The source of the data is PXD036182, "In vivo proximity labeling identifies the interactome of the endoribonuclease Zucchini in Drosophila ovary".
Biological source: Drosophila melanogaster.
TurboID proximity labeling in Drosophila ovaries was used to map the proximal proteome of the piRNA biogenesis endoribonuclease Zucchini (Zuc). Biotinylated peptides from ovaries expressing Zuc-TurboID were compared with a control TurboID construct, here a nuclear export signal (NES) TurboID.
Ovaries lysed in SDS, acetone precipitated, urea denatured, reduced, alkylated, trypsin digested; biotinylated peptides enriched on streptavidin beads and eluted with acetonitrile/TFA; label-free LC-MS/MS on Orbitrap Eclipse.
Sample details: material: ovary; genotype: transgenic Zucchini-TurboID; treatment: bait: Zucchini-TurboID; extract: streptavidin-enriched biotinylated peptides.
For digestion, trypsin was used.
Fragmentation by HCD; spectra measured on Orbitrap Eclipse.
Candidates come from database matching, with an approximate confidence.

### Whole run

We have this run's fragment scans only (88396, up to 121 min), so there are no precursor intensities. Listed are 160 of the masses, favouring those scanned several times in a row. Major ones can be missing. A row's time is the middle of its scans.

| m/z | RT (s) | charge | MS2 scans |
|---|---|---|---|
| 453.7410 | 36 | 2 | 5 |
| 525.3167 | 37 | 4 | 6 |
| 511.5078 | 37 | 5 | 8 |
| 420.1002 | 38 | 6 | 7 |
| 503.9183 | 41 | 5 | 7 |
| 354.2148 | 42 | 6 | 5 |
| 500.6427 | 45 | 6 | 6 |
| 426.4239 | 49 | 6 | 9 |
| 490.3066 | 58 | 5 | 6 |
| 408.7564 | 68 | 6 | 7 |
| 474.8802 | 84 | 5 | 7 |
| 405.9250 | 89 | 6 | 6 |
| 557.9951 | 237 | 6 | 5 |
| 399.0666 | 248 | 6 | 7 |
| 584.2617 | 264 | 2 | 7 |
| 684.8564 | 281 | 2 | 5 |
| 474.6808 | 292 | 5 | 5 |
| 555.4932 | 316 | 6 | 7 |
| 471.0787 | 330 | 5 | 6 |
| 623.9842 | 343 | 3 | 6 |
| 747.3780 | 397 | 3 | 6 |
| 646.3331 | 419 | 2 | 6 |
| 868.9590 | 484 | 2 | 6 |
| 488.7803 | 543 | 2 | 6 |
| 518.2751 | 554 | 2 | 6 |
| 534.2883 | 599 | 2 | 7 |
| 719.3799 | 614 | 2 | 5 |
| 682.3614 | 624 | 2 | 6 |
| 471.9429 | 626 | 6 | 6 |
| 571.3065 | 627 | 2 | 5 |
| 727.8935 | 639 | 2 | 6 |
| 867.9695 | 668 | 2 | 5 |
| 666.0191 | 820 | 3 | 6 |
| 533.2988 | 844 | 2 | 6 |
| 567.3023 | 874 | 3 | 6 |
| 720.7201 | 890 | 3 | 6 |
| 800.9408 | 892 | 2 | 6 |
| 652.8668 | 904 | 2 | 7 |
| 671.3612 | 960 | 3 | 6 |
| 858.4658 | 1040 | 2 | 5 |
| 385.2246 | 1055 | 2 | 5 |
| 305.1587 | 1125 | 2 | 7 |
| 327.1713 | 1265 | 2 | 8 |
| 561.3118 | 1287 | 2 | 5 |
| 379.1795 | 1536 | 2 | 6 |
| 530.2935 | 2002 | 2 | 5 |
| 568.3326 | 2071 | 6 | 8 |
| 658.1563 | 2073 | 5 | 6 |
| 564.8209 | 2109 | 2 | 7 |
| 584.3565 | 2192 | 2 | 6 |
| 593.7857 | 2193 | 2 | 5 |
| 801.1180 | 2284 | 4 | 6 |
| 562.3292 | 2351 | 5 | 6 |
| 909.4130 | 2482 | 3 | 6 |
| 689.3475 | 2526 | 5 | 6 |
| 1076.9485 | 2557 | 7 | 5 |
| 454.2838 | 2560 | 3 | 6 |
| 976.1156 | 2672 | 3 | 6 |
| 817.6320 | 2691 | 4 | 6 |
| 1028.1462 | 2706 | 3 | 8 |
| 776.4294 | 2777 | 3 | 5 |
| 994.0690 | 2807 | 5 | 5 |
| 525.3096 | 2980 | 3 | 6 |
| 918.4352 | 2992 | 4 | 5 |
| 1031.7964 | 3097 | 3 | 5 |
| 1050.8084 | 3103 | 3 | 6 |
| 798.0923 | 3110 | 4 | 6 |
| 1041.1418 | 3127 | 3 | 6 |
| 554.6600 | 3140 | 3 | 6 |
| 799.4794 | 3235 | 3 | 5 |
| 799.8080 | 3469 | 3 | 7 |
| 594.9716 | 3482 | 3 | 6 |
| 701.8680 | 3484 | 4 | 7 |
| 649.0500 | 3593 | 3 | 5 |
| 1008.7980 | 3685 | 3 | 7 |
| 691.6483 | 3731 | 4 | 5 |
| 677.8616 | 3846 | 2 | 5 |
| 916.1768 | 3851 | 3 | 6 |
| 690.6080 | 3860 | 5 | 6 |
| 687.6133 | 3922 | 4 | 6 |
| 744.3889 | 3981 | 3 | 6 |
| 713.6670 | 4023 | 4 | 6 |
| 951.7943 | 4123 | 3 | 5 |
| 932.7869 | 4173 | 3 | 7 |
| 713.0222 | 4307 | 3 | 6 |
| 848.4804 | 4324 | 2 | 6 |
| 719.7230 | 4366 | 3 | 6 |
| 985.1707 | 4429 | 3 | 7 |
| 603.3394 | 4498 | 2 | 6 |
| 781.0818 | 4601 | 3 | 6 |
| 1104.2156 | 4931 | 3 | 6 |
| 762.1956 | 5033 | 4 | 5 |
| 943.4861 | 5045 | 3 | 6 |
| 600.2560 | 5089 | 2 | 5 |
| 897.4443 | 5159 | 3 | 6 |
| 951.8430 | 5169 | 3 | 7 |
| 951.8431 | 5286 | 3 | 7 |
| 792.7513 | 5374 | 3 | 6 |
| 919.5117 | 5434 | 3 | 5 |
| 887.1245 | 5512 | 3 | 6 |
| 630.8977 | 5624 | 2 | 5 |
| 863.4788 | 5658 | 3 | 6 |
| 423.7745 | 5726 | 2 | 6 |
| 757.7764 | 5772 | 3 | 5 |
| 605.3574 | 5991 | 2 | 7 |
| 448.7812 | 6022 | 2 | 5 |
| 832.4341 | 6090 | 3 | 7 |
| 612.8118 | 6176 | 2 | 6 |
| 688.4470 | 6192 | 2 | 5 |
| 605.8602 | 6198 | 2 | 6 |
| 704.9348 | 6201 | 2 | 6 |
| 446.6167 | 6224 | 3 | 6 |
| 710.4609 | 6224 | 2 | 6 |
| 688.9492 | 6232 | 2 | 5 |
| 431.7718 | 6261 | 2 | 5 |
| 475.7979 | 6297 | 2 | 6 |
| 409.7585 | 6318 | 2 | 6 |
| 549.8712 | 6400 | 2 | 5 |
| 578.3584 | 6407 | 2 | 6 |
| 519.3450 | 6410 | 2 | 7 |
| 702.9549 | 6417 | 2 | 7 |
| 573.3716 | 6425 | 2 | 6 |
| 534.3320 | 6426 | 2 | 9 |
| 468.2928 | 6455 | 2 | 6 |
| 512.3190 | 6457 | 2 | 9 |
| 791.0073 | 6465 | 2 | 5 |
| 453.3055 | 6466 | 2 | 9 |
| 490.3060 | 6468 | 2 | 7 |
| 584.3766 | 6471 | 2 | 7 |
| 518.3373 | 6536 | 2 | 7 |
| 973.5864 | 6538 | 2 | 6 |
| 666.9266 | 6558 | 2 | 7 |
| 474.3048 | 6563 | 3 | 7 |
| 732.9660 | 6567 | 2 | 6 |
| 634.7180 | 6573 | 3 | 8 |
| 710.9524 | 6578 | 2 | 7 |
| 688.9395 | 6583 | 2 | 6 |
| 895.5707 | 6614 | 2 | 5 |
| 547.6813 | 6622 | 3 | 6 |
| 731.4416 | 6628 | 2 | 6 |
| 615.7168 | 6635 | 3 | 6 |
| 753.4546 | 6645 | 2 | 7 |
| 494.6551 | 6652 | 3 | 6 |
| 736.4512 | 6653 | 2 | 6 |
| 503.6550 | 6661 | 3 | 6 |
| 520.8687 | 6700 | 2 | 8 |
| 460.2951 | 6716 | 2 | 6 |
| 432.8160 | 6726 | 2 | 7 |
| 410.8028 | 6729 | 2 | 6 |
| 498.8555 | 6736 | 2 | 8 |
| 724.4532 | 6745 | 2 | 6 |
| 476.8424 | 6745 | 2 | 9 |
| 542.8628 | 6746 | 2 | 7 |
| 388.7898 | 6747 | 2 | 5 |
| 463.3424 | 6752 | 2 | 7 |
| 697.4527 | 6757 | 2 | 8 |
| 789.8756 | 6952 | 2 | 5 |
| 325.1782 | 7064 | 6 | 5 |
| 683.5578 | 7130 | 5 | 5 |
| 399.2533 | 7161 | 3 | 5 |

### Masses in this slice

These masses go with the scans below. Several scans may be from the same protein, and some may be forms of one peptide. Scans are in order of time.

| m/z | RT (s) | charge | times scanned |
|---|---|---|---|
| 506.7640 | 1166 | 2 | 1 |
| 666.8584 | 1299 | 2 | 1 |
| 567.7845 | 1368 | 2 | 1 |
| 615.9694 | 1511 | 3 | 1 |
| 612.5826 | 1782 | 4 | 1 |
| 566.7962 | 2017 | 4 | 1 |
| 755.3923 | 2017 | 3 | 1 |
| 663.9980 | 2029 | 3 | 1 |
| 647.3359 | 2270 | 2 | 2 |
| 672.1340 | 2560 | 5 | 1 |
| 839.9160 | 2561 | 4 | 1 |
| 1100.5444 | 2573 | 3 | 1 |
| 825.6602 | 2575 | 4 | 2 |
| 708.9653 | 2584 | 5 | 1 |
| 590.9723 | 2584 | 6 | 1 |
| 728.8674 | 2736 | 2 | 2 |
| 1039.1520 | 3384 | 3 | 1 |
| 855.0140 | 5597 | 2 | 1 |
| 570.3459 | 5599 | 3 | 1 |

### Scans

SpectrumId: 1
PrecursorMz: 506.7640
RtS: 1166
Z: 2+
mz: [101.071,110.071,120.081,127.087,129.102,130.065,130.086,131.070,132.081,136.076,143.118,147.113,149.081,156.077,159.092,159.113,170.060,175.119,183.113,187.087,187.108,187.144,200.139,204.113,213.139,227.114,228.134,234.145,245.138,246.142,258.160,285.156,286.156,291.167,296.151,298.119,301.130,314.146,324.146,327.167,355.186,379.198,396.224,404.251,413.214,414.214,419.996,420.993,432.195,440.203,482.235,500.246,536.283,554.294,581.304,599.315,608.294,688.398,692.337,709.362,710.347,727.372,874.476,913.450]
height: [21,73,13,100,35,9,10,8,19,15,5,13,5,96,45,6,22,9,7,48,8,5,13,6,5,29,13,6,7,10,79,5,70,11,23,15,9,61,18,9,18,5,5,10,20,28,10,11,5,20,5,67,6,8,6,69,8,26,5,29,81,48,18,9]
Assignments: 101.071 imm Q, 110.071 imm H, 156.077 y1, 159.092 imm W, 159.113 int(VS-28), 187.108 int(VS), 200.139 int(QV-28), 227.114 y2, 228.134 int(QV), 258.160 a2, 286.156 b2, 314.146 y3, 355.186 y7-18^2, 413.214 y4, 414.214 b3, 482.235 y5-18, 500.246 y5, 581.304 y6-18, 599.315 y6, 709.362 y7-18, 710.347 y7-17, 727.372 y7, 913.450 y8
Shortlist:
1. VWQVSVSAH	secure, 99%
Protein: Small ribosomal subunit protein RACK1 (Rack1, O18640)
Likely interfering peptide: HWGGGILGSK, charge 2, m/z 506.27; its peaks: 147.113 y1, 234.145 y2, 291.167 y3, 324.146 b2, 404.251 y4, 608.294 b6, 688.398 y8, 874.476 y9

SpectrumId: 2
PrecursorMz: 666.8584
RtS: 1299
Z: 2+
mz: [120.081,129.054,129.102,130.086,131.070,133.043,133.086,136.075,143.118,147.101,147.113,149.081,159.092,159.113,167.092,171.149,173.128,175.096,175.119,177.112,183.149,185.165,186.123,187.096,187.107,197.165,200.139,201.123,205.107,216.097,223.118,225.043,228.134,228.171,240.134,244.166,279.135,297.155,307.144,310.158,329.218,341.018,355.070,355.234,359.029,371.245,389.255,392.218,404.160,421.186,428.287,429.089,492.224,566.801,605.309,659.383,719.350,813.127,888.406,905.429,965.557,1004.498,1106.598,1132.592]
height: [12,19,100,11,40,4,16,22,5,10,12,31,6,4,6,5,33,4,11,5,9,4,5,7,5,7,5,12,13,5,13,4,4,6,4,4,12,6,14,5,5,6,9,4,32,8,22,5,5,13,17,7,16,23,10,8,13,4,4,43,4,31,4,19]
Assignments: 129.102 y1-18, 130.086 y1-17, 133.043 imm C(cam), 147.113 y1, 159.092 imm W, 173.128 a2, 201.123 b2, 307.144 y2, 329.218 b3, 404.160 y3-17, 421.186 y3, 428.287 b4, 492.224 y4, 566.801 y9^2, 605.309 y5, 719.350 y6, 888.406 y7-17, 905.429 y7, 1004.498 y8, 1132.592 y9
Shortlist:
1. TVKVWNLANC[+57.0215]K	secure, 99%
Protein: Small ribosomal subunit protein RACK1 (Rack1, O18640)

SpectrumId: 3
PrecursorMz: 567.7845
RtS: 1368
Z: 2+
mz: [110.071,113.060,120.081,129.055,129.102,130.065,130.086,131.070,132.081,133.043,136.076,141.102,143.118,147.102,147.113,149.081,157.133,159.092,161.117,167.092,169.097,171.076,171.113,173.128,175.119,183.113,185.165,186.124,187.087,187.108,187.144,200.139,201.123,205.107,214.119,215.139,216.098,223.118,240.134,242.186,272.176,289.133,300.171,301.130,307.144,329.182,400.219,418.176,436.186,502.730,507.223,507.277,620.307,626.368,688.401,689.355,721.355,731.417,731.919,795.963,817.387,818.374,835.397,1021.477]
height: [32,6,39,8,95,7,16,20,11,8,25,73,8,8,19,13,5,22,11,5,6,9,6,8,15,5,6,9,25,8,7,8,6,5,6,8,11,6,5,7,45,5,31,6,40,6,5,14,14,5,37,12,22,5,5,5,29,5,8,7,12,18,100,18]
Assignments: 129.102 y1-18, 130.086 y1-17, 133.043 imm C(cam), 147.113 y1, 159.092 imm W, 187.144 int(TL-28), 215.139 int(TL), 216.098 int(NT), 272.176 a2, 289.133 y2-18, 300.171 b2, 301.130 int(WN), 307.144 y2, 329.182 int(NTL), 400.219 int(NTLA), 418.176 y3-18, 436.186 y3, 502.730 y8-17^2, 507.223 y4, 620.307 y5, 721.355 y6, 817.387 y7-18, 818.374 y7-17, 835.397 y7, 1021.477 y8
Shortlist:
1. LWNTLAEC[+57.0215]K	secure, 99%
Protein: Small ribosomal subunit protein RACK1 (Rack1, O18640)

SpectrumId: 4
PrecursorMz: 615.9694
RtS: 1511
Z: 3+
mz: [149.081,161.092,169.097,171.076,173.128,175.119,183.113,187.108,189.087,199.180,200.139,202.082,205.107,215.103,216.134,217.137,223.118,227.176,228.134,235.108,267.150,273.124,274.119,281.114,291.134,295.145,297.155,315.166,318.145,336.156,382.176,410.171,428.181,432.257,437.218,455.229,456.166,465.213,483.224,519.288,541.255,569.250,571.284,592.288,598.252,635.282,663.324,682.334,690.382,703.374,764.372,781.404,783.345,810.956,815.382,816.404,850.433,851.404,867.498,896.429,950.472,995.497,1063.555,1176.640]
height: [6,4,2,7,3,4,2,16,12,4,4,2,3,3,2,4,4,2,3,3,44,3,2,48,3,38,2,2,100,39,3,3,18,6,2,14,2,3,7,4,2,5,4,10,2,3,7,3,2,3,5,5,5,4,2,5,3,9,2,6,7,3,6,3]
Assignments: 175.119 y1, 187.108 a2, 215.103 b2, 432.257 y4, 592.288 y5, 663.324 y6, 764.372 y7, 783.345 b7, 816.404 y15^2, 851.404 y8, 896.429 b8, 950.472 y9, 995.497 b9, 1063.555 y10, 1176.640 y11
Shortlist:
1. DVGC[+57.0215]THLIVSTAC[+57.0215]GSLR	secure, 99%
Protein: S-methyl-5'-thioadenosine phosphorylase (Mtap, Q9V813)

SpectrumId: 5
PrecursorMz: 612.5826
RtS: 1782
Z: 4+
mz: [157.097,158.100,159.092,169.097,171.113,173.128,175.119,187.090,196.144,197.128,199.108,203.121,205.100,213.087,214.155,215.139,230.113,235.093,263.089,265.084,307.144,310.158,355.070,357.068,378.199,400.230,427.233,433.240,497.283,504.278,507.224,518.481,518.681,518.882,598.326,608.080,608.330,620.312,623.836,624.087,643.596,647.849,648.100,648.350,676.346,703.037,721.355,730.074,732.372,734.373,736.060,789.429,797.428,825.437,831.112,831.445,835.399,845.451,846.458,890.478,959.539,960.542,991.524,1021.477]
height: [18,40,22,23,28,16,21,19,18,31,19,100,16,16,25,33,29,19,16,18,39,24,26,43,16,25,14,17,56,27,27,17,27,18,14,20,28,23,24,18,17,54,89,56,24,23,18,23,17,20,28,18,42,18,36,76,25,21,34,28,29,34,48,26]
Relative to scan 3, this peptide measures about 1312.75 Da heavier. Shared peaks include scan 3's y2, y4, y5, y6, y7 and y8.
Assignments: 159.092 imm W, 214.155 a2, 307.144 y2, 507.224 y4, 608.080 p-18^4, 608.330 p-17^4, 620.312 y5, 703.037 y18^3, 721.355 y6, 736.060 y19^3, 835.399 y7, 1021.477 y8
Shortlist:
1. QIVSGSRDKTIKLWNTLAEC[+57.0215]K	probable, 90%
Protein: Small ribosomal subunit protein RACK1 (Rack1, O18640)

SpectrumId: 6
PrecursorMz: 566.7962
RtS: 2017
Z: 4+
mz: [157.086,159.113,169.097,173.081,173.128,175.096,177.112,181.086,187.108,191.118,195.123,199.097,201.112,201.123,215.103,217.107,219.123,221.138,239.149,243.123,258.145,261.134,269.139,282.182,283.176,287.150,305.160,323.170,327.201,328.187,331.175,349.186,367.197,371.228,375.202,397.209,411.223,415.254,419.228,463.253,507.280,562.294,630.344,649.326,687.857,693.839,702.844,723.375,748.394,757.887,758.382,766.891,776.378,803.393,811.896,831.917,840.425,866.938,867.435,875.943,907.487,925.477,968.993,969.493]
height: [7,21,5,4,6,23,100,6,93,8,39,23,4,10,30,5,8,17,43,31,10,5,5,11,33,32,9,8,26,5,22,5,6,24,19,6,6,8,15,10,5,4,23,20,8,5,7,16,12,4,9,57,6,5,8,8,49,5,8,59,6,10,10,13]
Assignments: 169.097 y4^3, 173.128 int(LS-28), 187.108 a2, 201.112 y3-17^2, 201.123 int(LS), 215.103 b2, 258.145 int(SVA), 328.187 b3, 371.228 int(LSVA), 397.209 b4-18, 562.294 y5, 630.344 y11^2, 649.326 y6, 687.857 y12^2, 693.839 b13-17^2, 723.375 y13^2, 748.394 y7, 757.887 y14-18^2, 758.382 y14-17^2, 766.891 y14^2, 831.917 y15-17^2, 840.425 y15^2, 866.938 y16-18^2, 867.435 y16-17^2, 875.943 y16^2, 925.477 y17^2, 968.993 y18^2, 969.493 y18^2 iso1
Shortlist:
1. DVLSVAFSADNRQIVSGSRDK	secure, 99%
Protein: Small ribosomal subunit protein RACK1 (Rack1, O18640)

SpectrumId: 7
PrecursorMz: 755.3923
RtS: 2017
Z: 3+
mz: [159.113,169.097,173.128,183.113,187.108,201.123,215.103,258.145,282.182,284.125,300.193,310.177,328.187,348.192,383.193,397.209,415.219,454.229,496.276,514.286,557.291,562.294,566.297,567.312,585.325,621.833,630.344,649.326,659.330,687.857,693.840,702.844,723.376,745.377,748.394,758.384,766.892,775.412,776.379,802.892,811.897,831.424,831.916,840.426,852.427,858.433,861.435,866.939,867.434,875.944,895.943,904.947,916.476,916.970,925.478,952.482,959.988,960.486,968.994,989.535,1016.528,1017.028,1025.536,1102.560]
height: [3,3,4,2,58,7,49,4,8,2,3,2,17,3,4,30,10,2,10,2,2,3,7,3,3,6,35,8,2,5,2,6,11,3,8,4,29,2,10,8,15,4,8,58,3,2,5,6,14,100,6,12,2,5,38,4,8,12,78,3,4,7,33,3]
The same neutral mass as scan 6, at another charge and at about the same time. The peaks in common include that scan's y11^2, y12^2, y13^2, y14^2, y15^2, y16^2, y17^2 and y18^2.
Assignments: 173.128 int(LS-28), 183.113 int(LS-18), 187.108 a2, 201.123 int(LS), 215.103 b2, 258.145 int(SVA), 300.193 a3, 310.177 b3-18, 328.187 b3, 397.209 b4-18, 415.219 b4, 496.276 b5-18, 514.286 b5, 562.294 y5, 567.312 b6-18, 585.325 b6, 621.833 y11-17^2, 630.344 y11^2, 649.326 y6, 687.857 y12^2, 693.840 b13-17^2, 723.376 y13^2, 748.394 y7, 758.384 y14-17^2, 766.892 y14^2, 831.424 y15-18^2, 831.916 y15-17^2, 840.426 y15^2, 866.939 y16-18^2, 867.434 y16-17^2, 875.944 y16^2, 916.476 y17-18^2, 916.970 y17-17^2, 925.478 y17^2, 959.988 y18-18^2, 960.486 y18-17^2, 968.994 y18^2, 989.535 y9, 1016.528 y19-18^2, 1017.028 y19-17^2, 1025.536 y19^2
Shortlist:
1. DVLSVAFSADNRQIVSGSRDK	secure, 99%
Protein: Small ribosomal subunit protein RACK1 (Rack1, O18640)

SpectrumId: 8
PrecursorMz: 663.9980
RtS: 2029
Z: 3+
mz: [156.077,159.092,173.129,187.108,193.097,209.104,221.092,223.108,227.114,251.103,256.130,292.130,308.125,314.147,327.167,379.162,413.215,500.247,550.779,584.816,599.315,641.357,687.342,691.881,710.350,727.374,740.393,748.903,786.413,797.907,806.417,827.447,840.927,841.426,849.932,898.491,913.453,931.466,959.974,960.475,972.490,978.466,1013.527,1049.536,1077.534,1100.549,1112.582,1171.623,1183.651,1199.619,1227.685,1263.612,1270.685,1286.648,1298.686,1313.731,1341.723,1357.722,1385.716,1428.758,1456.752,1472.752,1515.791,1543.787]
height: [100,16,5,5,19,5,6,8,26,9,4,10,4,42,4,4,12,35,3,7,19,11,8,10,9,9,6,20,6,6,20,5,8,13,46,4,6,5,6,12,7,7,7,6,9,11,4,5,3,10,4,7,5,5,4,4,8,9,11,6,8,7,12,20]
Compared with scan 1, this peptide measures about 977.46 Da heavier. Recurring here: scan 1's y1, y2, y3, y4, y5, y6, y7 and y8. Shifted by that mass: scan 1's b2 to 1263.612 (b11 here).
Assignments: 156.077 y1, 159.092 imm W, 187.108 int(VS), 193.097 int(GY-28), 209.104 y2-18, 221.092 int(GY), 223.108 int(YS-28), 227.114 y2, 251.103 int(YS), 292.130 b3, 308.125 int(GYS), 314.147 y3, 379.162 b4, 413.215 y4, 500.247 y5, 584.816 y10^2, 599.315 y6, 641.357 y11^2, 691.881 y12^2, 710.350 y7-17, 727.374 y7, 740.393 y13-17^2, 748.903 y13^2, 797.907 y14-17^2, 806.417 y14^2, 840.927 y15-18^2, 841.426 y15-17^2, 849.932 y15^2, 913.453 y8, 931.466 y16^2, 959.974 y17^2, 960.475 y17^2 iso1, 978.466 b9, 1049.536 a10, 1077.534 b10, 1263.612 b11
Shortlist:
1. AGYSDNTIRVWQVSVSAH	secure, 99%
Protein: Small ribosomal subunit protein RACK1 (Rack1, O18640)

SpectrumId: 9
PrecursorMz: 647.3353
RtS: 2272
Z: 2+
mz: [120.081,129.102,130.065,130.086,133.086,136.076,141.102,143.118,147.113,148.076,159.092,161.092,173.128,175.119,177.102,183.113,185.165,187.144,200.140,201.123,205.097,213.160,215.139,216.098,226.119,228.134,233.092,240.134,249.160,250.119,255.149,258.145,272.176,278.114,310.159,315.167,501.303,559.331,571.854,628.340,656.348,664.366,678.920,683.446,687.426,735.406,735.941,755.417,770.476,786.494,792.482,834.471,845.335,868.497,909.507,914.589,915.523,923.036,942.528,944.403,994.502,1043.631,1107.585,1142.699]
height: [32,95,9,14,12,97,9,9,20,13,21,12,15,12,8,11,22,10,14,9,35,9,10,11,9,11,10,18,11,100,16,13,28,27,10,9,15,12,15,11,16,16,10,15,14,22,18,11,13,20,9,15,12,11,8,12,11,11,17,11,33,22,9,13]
Assignments: 129.102 y1-18, 130.086 y1-17, 136.076 imm Y, 147.113 y1, 159.092 imm W, 272.176 a2, 501.303 y5, 664.366 y6, 735.406 y7, 834.471 y8, 994.502 y9, 1107.585 y10
Shortlist:
1. WLC[+57.0215]VAYGPSIK	secure, 99%
Protein: Small ribosomal subunit protein RACK1 (Rack1, O18640)

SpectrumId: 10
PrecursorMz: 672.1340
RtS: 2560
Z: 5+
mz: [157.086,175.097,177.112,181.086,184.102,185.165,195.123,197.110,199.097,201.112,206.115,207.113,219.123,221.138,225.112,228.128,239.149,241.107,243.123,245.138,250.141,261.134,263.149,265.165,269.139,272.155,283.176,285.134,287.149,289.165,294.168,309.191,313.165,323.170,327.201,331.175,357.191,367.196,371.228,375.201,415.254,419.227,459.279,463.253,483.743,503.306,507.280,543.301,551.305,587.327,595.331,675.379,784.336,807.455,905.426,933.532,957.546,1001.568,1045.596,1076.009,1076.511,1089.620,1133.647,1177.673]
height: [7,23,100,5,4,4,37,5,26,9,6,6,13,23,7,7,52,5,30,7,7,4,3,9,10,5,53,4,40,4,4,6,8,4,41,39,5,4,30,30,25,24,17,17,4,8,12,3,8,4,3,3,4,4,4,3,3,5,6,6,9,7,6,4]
Assignments: no ion series assigned
Shortlist: not identified

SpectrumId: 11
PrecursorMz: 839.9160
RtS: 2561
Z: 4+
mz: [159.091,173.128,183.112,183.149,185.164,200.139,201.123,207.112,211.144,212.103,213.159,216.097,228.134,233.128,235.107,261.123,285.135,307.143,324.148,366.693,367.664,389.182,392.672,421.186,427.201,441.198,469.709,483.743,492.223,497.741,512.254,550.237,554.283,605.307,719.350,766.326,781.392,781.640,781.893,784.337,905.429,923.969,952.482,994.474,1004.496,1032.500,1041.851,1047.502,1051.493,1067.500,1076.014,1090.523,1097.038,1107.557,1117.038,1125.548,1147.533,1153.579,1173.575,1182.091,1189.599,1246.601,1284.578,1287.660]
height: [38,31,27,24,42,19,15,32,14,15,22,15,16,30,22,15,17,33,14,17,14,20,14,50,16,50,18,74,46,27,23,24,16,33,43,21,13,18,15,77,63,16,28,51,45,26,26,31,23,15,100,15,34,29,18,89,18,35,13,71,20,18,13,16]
Compared with scan 2, this peptide measures about 2023.93 Da heavier. The peaks in common include that scan's y2, y3, y4, y5, y6, y7 and y8.
Assignments: 159.091 imm W, 173.128 int(TV-28), 183.112 int(TV-18), 183.149 int(PI-28), 185.164 int(IV-28), 200.139 int(NL-28), 201.123 int(TV), 207.112 a2, 211.144 int(PI), 212.103 int(PN), 213.159 int(IV), 228.134 int(NL), 235.107 b2, 307.143 y2, 392.672 b7^2, 421.186 y3, 441.198 b8^2, 492.223 y4, 497.741 b9^2, 550.237 int(PNHSN), 554.283 b10^2, 605.307 y5, 719.350 y6, 766.326 b7-18, 781.392 y26^4, 781.640 y26^4 iso1, 781.893 y26^4 iso2, 784.337 b7, 905.429 y7, 923.969 y14^2, 952.482 y15^2, 994.474 b9, 1004.496 y8, 1032.500 y16^2, 1067.500 y17-17^2, 1076.014 y17^2, 1090.523 b10-17, 1107.557 b10, 1117.038 y18-17^2, 1125.548 y18^2, 1173.575 y19-17^2, 1182.091 y19^2
Shortlist:
1. FSPNHSNPIIVSC[+57.0215]GWDRTVK[+57.0215]VWNLANC[+57.0215]K	favoured, 70%
Protein: Small ribosomal subunit protein RACK1 (Rack1, O18640), if the peptide is right

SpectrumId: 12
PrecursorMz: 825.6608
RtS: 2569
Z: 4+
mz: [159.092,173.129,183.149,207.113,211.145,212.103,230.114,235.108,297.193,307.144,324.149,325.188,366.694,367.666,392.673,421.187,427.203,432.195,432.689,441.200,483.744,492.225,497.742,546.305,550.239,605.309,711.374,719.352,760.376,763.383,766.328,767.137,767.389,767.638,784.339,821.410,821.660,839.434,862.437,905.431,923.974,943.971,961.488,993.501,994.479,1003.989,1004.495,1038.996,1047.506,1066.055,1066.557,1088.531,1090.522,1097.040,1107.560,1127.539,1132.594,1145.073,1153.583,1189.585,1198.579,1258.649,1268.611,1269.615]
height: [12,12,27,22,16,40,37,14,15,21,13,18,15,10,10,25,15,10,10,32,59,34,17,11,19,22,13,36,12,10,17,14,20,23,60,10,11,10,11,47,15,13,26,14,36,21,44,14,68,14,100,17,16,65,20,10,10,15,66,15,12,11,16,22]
Relative to scan 2, this peptide measures about 1966.91 Da heavier. Recurring here: that scan's y2, y3, y4, y5, y6, y7, y8 and y9.
Assignments: 159.092 imm W, 183.149 int(PI-28), 207.113 a2, 211.145 int(PI), 212.103 int(PN), 235.108 b2, 307.144 y2, 325.188 int(NPI), 392.673 b7^2, 421.187 y3, 432.195 b8-18^2, 432.689 b8-17^2, 441.200 b8^2, 492.225 y4, 497.742 b9^2, 550.239 int(PNHSN), 605.309 y5, 719.352 y6, 766.328 b7-18, 767.137 y26^4, 767.389 y26^4 iso1, 767.638 y26^4 iso2, 784.339 b7, 821.410 p-17^4, 821.660 p-17^4 iso1, 839.434 y21^3, 905.431 y7, 923.974 y15^2, 994.479 b9, 1003.989 y16^2, 1004.495 y8, 1038.996 y17-17^2, 1047.506 y17^2, 1088.531 y18-17^2, 1097.040 y18^2, 1107.560 b10, 1132.594 y9, 1145.073 y19-17^2, 1153.583 y19^2, 1258.649 y21^2
Shortlist:
1. FSPNHSNPIIVSC[+57.0215]GWDRTVKVWNLANC[+57.0215]K	secure, 99%
Protein: Small ribosomal subunit protein RACK1 (Rack1, O18640)

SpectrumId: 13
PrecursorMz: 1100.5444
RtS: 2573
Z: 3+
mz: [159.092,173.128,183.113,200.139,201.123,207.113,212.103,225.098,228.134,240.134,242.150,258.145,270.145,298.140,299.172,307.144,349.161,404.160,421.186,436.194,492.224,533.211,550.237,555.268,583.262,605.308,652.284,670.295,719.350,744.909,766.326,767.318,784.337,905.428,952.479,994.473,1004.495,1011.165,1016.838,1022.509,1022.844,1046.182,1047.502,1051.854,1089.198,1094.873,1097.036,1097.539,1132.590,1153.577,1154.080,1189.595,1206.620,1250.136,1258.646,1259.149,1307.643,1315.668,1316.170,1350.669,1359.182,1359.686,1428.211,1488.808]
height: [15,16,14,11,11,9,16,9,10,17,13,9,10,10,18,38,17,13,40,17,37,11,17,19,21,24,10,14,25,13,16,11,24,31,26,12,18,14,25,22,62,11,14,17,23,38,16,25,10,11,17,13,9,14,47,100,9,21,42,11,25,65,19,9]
The same neutral mass as scan 12, at another charge and at about the same time. Recurring here: scan 12's y6, y7, y8, y9, y17^2, y18^2, y19^2 and y21^2.
Assignments: 159.092 imm W, 173.128 int(TV-28), 183.113 int(TV-18), 200.139 int(NL-28), 201.123 int(TV), 207.113 a2, 212.103 int(PN), 225.098 int(HS), 228.134 int(NL), 299.172 int(NLA), 307.144 y2, 349.161 int(PNH), 404.160 y3-17, 421.186 y3, 436.194 int(SPNH), 492.224 y4, 550.237 int(PNHSN), 555.268 a5, 583.262 b5, 605.308 y5, 652.284 b6-18, 670.295 b6, 719.350 y6, 744.909 y12^2, 766.326 b7-18, 784.337 b7, 905.428 y7, 994.473 b9, 1004.495 y8, 1022.509 y26^3, 1022.844 y26^3 iso1, 1047.502 y17^2, 1094.873 p-17^3, 1097.036 y18^2, 1097.539 y18^2 iso1, 1132.590 y9, 1153.577 y19^2, 1154.080 y19^2 iso1, 1189.595 b11-17, 1206.620 b11, 1250.136 y21-17^2, 1258.646 y21^2, 1259.149 y21^2 iso1, 1315.668 y22^2, 1316.170 y22^2 iso1, 1350.669 y23-17^2, 1359.182 y23^2, 1359.686 y23^2 iso1, 1488.808 y12
Shortlist:
1. FSPNHSNPIIVSC[+57.0215]GWDRTVKVWNLANC[+57.0215]K	secure, 99%
Protein: Small ribosomal subunit protein RACK1 (Rack1, O18640)

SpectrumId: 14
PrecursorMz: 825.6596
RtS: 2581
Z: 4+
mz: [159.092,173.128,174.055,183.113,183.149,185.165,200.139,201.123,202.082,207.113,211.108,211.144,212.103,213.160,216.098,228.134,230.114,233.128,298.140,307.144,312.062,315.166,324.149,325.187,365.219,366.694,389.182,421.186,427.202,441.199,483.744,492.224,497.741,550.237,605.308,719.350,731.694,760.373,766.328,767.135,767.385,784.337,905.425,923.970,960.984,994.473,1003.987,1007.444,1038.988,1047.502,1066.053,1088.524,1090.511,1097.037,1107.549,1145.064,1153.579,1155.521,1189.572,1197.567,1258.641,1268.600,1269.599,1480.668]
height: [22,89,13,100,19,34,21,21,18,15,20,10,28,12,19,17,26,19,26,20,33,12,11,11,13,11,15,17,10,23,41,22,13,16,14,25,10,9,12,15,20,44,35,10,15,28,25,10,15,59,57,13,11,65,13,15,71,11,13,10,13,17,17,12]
The same neutral mass as scan 13, in a different charge state and at about the same time. Shared peaks include that scan's y4, y5, y6, y7, y17^2, y18^2, y19^2 and y21^2.
Assignments: 159.092 imm W, 173.128 int(TV-28), 183.113 int(TV-18), 183.149 int(PI-28), 185.165 int(IV-28), 200.139 int(NL-28), 201.123 int(TV), 202.082 int(SN), 207.113 a2, 211.144 int(PI), 212.103 int(PN), 213.160 int(IV), 228.134 int(NL), 307.144 y2, 325.187 int(NPI), 421.186 y3, 441.199 b8^2, 492.224 y4, 497.741 b9^2, 550.237 int(PNHSN), 605.308 y5, 719.350 y6, 731.694 y18^3, 766.328 b7-18, 767.135 y26^4, 767.385 y26^4 iso1, 784.337 b7, 905.425 y7, 923.970 y15^2, 994.473 b9, 1003.987 y16^2, 1038.988 y17-17^2, 1047.502 y17^2, 1088.524 y18-17^2, 1097.037 y18^2, 1107.549 b10, 1145.064 y19-17^2, 1153.579 y19^2, 1258.641 y21^2
Shortlist:
1. FSPNHSNPIIVSC[+57.0215]GWDRTVKVWNLANC[+57.0215]K	probable, 90%
Protein: Small ribosomal subunit protein RACK1 (Rack1, O18640)

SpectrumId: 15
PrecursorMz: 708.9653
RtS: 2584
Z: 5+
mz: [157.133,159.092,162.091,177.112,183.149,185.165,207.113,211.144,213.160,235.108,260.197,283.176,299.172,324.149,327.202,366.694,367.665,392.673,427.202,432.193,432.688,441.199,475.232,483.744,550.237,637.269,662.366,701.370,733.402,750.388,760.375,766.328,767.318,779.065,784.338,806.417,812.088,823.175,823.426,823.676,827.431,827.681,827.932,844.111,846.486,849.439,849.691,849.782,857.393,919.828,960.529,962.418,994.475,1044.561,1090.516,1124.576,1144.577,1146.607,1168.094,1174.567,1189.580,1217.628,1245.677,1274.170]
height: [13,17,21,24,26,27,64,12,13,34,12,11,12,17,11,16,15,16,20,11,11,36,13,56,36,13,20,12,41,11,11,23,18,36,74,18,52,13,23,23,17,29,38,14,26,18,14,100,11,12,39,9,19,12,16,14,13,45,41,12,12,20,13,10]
Against scan 12, the neutral mass is about 241.18 Da heavier. The peaks in common include scan 12's b2, b7, b7^2, b8^2 and b9. Shifted by that mass: scan 12's y3 to 662.366 (y5 here), y4 to 733.402 (y6 here), y5 to 846.486 (y7 here), y6 to 960.529 (y8 here), y7 to 1146.607 (y9 here).
Assignments: 159.092 imm W, 183.149 int(PI-28), 185.165 int(IV-28), 207.113 a2, 211.144 int(PI), 213.160 int(IV), 235.108 b2, 260.197 y2, 299.172 int(NLA), 392.673 b7^2, 432.193 b8-18^2, 432.688 b8-17^2, 441.199 b8^2, 550.237 int(PNHSN), 662.366 y5, 733.402 y6, 766.328 b7-18, 767.318 b7-17, 779.065 y19^3, 784.338 b7, 812.088 y20^3, 846.486 y7, 849.782 y21^3, 919.828 y23^3, 960.529 y8, 994.475 b9, 1044.561 y17^2, 1124.576 y18^2, 1146.607 y9, 1168.094 y19^2, 1217.628 y20^2, 1245.677 y10, 1274.170 y21^2
Shortlist:
1. FSPNHSNPIIVSC[+57.0215]GWDRTVKVWNLANC[+57.0215]KLK	secure, 99%
Protein: Small ribosomal subunit protein RACK1 (Rack1, O18640)

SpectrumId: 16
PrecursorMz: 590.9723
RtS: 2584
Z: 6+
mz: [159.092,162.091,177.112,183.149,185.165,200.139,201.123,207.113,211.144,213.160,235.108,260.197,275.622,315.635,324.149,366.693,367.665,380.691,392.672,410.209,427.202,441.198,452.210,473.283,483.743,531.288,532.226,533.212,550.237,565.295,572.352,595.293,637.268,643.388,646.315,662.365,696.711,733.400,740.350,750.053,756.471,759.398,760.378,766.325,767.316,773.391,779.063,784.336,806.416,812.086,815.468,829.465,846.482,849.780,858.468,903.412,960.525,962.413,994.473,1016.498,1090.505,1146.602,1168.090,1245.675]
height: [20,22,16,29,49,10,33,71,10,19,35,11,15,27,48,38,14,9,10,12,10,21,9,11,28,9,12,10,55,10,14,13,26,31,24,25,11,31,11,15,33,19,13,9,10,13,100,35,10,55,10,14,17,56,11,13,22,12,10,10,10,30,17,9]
Same neutral mass as scan 15, in a different charge state and at about the same time. The peaks in common include scan 15's y7, y8, y9, y10, y19^2, y19^3, y20^3 and y21^3.
Assignments: 159.092 imm W, 183.149 int(PI-28), 185.165 int(IV-28), 201.123 int(TV), 207.113 a2, 211.144 int(PI), 213.160 int(IV), 235.108 b2, 260.197 y2, 392.672 b7^2, 441.198 b8^2, 550.237 int(PNHSN), 565.295 y9-17^2, 662.365 y5, 696.711 y17^3, 733.400 y6, 750.053 y18^3, 766.325 b7-18, 767.316 b7-17, 779.063 y19^3, 784.336 b7, 812.086 y20^3, 829.465 y7-17, 846.482 y7, 849.780 y21^3, 960.525 y8, 994.473 b9, 1146.602 y9, 1168.090 y19^2, 1245.675 y10
Shortlist:
1. FSPNHSNPIIVSC[+57.0215]GWDRTVKVWNLANC[+57.0215]KLK	secure, 99%
Protein: Small ribosomal subunit protein RACK1 (Rack1, O18640)

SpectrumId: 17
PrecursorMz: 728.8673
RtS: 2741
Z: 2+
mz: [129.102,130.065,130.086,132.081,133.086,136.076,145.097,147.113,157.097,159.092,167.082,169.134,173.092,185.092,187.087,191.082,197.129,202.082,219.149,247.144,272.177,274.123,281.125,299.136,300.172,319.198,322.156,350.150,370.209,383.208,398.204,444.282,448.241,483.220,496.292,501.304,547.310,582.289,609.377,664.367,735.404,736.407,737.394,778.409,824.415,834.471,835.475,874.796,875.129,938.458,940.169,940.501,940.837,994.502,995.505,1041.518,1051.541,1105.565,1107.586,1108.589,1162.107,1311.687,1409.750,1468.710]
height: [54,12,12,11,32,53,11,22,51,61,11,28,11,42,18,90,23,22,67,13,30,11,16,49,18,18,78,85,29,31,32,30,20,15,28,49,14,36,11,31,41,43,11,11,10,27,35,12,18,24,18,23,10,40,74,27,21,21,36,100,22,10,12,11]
Compared with scan 9, this peptide measures about 163.06 Da heavier. The peaks in common include that scan's y1, y5, y6, y7, y8, y9 and y10.
Assignments: 129.102 y1-18, 130.086 y1-17, 136.076 imm Y, 147.113 y1, 159.092 imm W, 322.156 a2, 350.150 b2, 444.282 y4, 501.304 y5, 664.367 y6, 735.404 y7, 834.471 y8, 994.502 y9, 1107.586 y10
Shortlist:
1. YWLC[+57.0215]VAYGPSIK	secure, 99%
Protein: Small ribosomal subunit protein RACK1 (Rack1, O18640)

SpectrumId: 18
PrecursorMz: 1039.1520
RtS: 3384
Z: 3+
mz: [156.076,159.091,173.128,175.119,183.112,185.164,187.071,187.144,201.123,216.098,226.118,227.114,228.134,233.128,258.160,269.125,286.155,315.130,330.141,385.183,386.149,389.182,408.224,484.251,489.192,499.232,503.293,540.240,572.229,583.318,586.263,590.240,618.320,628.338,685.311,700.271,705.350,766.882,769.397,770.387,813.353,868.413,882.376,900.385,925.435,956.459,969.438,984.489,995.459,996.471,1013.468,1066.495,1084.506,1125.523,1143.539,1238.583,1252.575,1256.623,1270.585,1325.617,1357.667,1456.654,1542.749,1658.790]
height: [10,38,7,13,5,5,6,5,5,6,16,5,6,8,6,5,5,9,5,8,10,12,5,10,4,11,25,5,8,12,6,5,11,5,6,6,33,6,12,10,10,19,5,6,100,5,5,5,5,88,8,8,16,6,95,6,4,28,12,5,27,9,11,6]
Assignments: 159.091 imm W, 173.128 int(LS-28), 175.119 y1, 183.112 int(LS-18), 187.071 b2, 201.123 int(LS), 216.098 int(NT), 226.118 int(QP), 315.130 b3, 386.149 int(PQC[+57.0215]), 499.232 int(PQC[+57.0215]L), 503.293 y4, 540.240 b5, 586.263 int(PQC[+57.0215]LS), 618.320 y5, 700.271 b6, 705.350 y6, 813.353 b7, 868.413 y7, 882.376 b8-18, 900.385 b8, 925.435 y8, 995.459 b9-18, 996.471 y9, 1013.468 b9, 1066.495 b10-18, 1084.506 b10, 1125.523 y10-18, 1143.539 y10, 1252.575 b11-18, 1256.623 y11, 1270.585 b11, 1357.667 y12, 1542.749 y14
Shortlist:
1. ADQPQC[+57.0215]LSLAWSTDGQTLFAGYSDNTIR	secure, 99%
Protein: Small ribosomal subunit protein RACK1 (Rack1, O18640)

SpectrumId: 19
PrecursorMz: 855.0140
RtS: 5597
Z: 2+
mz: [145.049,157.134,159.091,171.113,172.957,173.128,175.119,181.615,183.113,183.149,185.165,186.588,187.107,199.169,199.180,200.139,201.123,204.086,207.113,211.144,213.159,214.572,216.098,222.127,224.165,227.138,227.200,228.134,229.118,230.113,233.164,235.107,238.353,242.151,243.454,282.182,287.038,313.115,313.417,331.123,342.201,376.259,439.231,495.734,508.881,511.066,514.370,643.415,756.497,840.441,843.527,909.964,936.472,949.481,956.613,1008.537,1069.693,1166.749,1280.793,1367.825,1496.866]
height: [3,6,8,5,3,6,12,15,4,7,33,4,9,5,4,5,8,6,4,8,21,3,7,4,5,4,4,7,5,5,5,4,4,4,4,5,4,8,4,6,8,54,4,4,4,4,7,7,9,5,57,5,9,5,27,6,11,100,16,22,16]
Assignments: 173.128 int(IS-28), 175.119 y1, 183.113 int(IS-18), 183.149 int(PL-28), 185.165 a2, 201.123 int(IS), 211.144 int(PL), 213.159 b2, 229.118 int(VE), 313.115 int(ESN-18), 331.123 int(ESN), 342.201 b3, 514.370 y4, 643.415 y5, 756.497 y6, 843.527 y7, 956.613 y8, 1069.693 y9, 1166.749 y10, 1280.793 y11, 1367.825 y12, 1496.866 y13
Shortlist:
1. LVESNPLISIEILLR	secure, 99%
Protein: CCR4-NOT transcription complex subunit 11 (Not11, Q8MLP8)

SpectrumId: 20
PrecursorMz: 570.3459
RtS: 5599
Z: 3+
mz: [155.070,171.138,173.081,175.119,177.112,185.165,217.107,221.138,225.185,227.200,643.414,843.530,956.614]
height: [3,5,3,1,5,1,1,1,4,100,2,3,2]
Same neutral mass as scan 19, at another charge and at about the same time. Recurring here: that scan's y1, y5, y7 and y8.
Assignments: 175.119 y1, 185.165 a2, 643.414 y5, 843.530 y7, 956.614 y8
Shortlist:
1. LVESNPLISIEILLR	probable, 90%
Protein: CCR4-NOT transcription complex subunit 11 (Not11, Q8MLP8)

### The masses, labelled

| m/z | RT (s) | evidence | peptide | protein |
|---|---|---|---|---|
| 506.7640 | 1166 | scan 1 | VWQVSVSAH | Rack1 |
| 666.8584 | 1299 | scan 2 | TVKVWNLANC[+57.0215]K | Rack1 |
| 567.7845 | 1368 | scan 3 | LWNTLAEC[+57.0215]K | Rack1 |
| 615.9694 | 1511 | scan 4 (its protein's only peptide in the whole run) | DVGC[+57.0215]THLIVSTAC[+57.0215]GSLR | Mtap (rests on one peptide) |
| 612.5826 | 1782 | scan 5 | QIVSGSRDKTIKLWNTLAEC[+57.0215]K | Rack1 |
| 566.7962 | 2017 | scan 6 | DVLSVAFSADNRQIVSGSRDK | Rack1 |
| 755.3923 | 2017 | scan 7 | DVLSVAFSADNRQIVSGSRDK | Rack1 |
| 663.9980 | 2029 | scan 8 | AGYSDNTIRVWQVSVSAH | Rack1 |
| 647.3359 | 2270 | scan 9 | WLC[+57.0215]VAYGPSIK | Rack1 |
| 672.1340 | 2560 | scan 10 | unknown | - |
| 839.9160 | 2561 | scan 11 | FSPNHSNPIIVSC[+57.0215]GWDRTVK[+57.0215]VWNLANC[+57.0215]K (uncertain) | Rack1, if the peptide is right |
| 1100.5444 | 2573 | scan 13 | FSPNHSNPIIVSC[+57.0215]GWDRTVKVWNLANC[+57.0215]K | Rack1 |
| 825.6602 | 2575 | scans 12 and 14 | FSPNHSNPIIVSC[+57.0215]GWDRTVKVWNLANC[+57.0215]K | Rack1 |
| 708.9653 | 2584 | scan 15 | FSPNHSNPIIVSC[+57.0215]GWDRTVKVWNLANC[+57.0215]KLK | Rack1 |
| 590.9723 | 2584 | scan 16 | FSPNHSNPIIVSC[+57.0215]GWDRTVKVWNLANC[+57.0215]KLK | Rack1 |
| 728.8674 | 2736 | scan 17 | YWLC[+57.0215]VAYGPSIK | Rack1 |
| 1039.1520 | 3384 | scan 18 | ADQPQC[+57.0215]LSLAWSTDGQTLFAGYSDNTIR | Rack1 |
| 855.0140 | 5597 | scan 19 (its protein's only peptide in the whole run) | LVESNPLISIEILLR | Not11 (rests on one peptide) |
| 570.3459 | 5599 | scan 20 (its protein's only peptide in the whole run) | LVESNPLISIEILLR | Not11 (rests on one peptide) |

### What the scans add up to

- Scans 1, 2, 3, 5, 6, 7, 8, 9, 12, 13, 14, 15, 16, 17 and 18: 11 peptides of Small ribosomal subunit protein RACK1 (Rack1, O18640). These scans cover residues 108-140, 157-186, 247-258 and 282-318 of its 318 residues. Scan 11 may belong here too.